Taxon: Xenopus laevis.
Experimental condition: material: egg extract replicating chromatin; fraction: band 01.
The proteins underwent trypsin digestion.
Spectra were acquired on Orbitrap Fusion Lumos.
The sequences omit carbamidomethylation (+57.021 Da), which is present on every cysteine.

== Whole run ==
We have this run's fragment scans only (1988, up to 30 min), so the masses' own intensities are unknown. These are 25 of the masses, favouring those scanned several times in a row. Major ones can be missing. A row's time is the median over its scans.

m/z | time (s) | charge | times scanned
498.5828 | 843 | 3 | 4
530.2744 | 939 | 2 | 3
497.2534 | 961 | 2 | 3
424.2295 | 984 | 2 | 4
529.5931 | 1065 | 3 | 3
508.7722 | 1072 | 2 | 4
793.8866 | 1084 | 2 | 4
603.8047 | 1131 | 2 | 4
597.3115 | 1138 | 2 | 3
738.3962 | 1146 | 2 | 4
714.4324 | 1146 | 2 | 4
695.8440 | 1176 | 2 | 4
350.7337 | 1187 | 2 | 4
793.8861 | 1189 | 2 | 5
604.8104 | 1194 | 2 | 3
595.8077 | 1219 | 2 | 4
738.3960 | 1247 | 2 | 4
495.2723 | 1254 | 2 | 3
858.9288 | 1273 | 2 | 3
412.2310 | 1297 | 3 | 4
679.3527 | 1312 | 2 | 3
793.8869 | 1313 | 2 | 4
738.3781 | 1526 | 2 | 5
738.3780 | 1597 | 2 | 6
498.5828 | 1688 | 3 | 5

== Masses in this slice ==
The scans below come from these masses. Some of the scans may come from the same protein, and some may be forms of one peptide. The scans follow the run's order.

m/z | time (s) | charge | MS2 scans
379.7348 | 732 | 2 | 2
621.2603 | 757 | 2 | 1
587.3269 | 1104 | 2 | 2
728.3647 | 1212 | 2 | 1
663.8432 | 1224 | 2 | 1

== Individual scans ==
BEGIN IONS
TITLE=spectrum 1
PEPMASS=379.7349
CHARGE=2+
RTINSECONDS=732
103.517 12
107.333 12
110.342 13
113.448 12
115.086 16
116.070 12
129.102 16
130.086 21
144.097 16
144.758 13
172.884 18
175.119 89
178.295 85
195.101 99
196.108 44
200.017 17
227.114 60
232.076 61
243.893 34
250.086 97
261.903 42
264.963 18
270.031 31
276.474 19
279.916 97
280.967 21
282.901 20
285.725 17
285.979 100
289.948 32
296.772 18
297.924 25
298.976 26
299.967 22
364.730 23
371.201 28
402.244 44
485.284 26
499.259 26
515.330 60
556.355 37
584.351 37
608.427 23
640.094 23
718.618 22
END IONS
Fragment annotation: no ion series assigned
Ranked matches: none found

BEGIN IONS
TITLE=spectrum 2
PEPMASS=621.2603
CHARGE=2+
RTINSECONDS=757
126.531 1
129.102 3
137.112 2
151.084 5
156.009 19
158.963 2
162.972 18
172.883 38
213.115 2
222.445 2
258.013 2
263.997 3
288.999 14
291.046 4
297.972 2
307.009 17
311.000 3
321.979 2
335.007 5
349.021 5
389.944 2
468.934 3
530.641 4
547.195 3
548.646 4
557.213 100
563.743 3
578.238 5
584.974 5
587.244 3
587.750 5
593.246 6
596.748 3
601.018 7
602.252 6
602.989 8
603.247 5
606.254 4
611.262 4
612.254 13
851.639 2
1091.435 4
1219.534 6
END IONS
Fragment annotation: no ion series assigned
Ranked matches: unknown

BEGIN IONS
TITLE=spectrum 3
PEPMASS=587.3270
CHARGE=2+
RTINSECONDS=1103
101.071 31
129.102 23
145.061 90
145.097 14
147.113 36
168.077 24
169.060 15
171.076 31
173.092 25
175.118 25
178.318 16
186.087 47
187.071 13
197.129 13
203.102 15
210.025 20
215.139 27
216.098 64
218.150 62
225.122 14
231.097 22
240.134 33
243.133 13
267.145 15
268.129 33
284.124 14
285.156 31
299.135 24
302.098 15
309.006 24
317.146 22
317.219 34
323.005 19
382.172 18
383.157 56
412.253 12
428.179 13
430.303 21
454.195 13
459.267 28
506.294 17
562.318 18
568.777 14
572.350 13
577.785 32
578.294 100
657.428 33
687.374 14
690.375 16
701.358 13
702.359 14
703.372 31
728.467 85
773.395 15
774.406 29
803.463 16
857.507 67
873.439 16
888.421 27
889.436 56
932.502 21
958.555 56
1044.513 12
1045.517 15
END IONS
Fragment annotation: 129.10 y1-18 | 145.06 b2 | 147.11 y1 | 216.10 b3 | 218.15 y2 | 299.14 b4-18 | 317.15 b4 | 317.22 y3 | 412.25 internal ANLL | 428.18 b5-18 | 430.30 y4 | 506.29 y10-18^2 | 657.43 y6 | 728.47 y7 | 857.51 y8 | 958.56 y9
Ranked matches:
  SGATEANLLVAK, 0.99

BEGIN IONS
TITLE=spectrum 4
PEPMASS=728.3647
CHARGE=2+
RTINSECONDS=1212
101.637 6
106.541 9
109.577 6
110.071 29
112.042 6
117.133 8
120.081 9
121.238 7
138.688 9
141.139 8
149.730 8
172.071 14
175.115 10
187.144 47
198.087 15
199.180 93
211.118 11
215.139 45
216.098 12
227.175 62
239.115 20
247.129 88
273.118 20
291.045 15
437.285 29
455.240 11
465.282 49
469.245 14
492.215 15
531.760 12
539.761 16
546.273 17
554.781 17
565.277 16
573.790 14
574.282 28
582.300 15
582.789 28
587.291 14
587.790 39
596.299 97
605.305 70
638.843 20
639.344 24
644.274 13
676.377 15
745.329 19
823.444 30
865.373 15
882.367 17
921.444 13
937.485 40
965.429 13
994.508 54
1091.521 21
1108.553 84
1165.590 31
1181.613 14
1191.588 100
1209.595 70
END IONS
Fragment annotation: no ion series assigned
Ranked matches: no reliable match

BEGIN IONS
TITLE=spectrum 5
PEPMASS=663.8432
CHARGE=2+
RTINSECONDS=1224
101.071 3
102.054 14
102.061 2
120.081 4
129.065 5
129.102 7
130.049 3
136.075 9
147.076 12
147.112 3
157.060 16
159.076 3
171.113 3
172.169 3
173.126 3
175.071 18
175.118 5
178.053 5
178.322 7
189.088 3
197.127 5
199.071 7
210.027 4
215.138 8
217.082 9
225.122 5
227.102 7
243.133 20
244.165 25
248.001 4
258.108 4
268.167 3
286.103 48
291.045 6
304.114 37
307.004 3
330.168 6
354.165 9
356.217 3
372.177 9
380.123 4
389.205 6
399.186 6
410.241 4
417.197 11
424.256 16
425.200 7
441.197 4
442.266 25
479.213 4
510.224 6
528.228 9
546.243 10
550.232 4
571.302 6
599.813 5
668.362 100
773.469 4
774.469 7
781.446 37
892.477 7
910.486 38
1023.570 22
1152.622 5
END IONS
Fragment annotation: 102.05 imm. E | 129.10 y1-18 | 147.08 a2 | 147.11 y1 | 157.06 b2-18 | 175.07 b2 | 189.09 internal SE-28 | 199.07 internal SE-18 | 215.14 internal EL-28 | 217.08 internal SE | 225.12 internal EL-18 | 227.10 internal PE | 243.13 internal EL | 244.17 y2 | 286.10 b3-18 | 304.11 b3 | 330.17 internal SEL | 354.17 internal ELE-18 | 356.22 internal LEL | 372.18 internal ELE | 389.21 a4 | 399.19 b4-18 | 417.20 b4 | 424.26 y4-18 | 425.20 internal PEPT | 442.27 y4 | 528.23 b5-18 | 546.24 b5 | 571.30 y5 | 668.36 y6 | 781.45 y7 | 892.48 y8-18 | 910.49 y8 | 1023.57 y9 | 1152.62 y10
Ranked matches:
  SSELELPEPTPK, 0.99

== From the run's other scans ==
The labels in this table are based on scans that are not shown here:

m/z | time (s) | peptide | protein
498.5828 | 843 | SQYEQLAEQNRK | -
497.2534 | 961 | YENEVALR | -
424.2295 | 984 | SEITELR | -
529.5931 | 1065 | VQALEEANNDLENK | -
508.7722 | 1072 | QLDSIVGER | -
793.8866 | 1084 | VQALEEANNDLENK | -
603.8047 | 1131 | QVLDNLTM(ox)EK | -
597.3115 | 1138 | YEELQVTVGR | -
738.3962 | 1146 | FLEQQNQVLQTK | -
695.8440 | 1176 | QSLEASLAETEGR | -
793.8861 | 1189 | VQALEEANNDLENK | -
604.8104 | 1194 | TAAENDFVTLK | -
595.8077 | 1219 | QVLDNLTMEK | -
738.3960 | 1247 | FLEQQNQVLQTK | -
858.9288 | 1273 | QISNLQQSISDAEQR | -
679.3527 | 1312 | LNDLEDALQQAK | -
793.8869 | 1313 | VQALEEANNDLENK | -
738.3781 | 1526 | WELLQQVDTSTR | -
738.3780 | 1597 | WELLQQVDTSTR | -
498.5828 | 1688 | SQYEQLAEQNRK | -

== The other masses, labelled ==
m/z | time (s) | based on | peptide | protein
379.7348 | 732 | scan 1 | unlabelled | -
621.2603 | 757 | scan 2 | unlabelled | -
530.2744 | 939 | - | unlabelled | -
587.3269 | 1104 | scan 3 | SGATEANLLVAK | mki67.S
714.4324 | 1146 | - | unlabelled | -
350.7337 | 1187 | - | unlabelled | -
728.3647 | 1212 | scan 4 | unlabelled | -
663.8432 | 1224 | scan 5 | SSELELPEPTPK | mki67.S
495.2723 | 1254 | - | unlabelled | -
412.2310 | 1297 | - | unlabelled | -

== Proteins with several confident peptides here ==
- Scans 3 and 5: 2 peptides of Marker of proliferation Ki-67 S homeolog (mki67.S, Q08BU2). These scans cover residues 354-365 and 866-877 of its 2510 residues.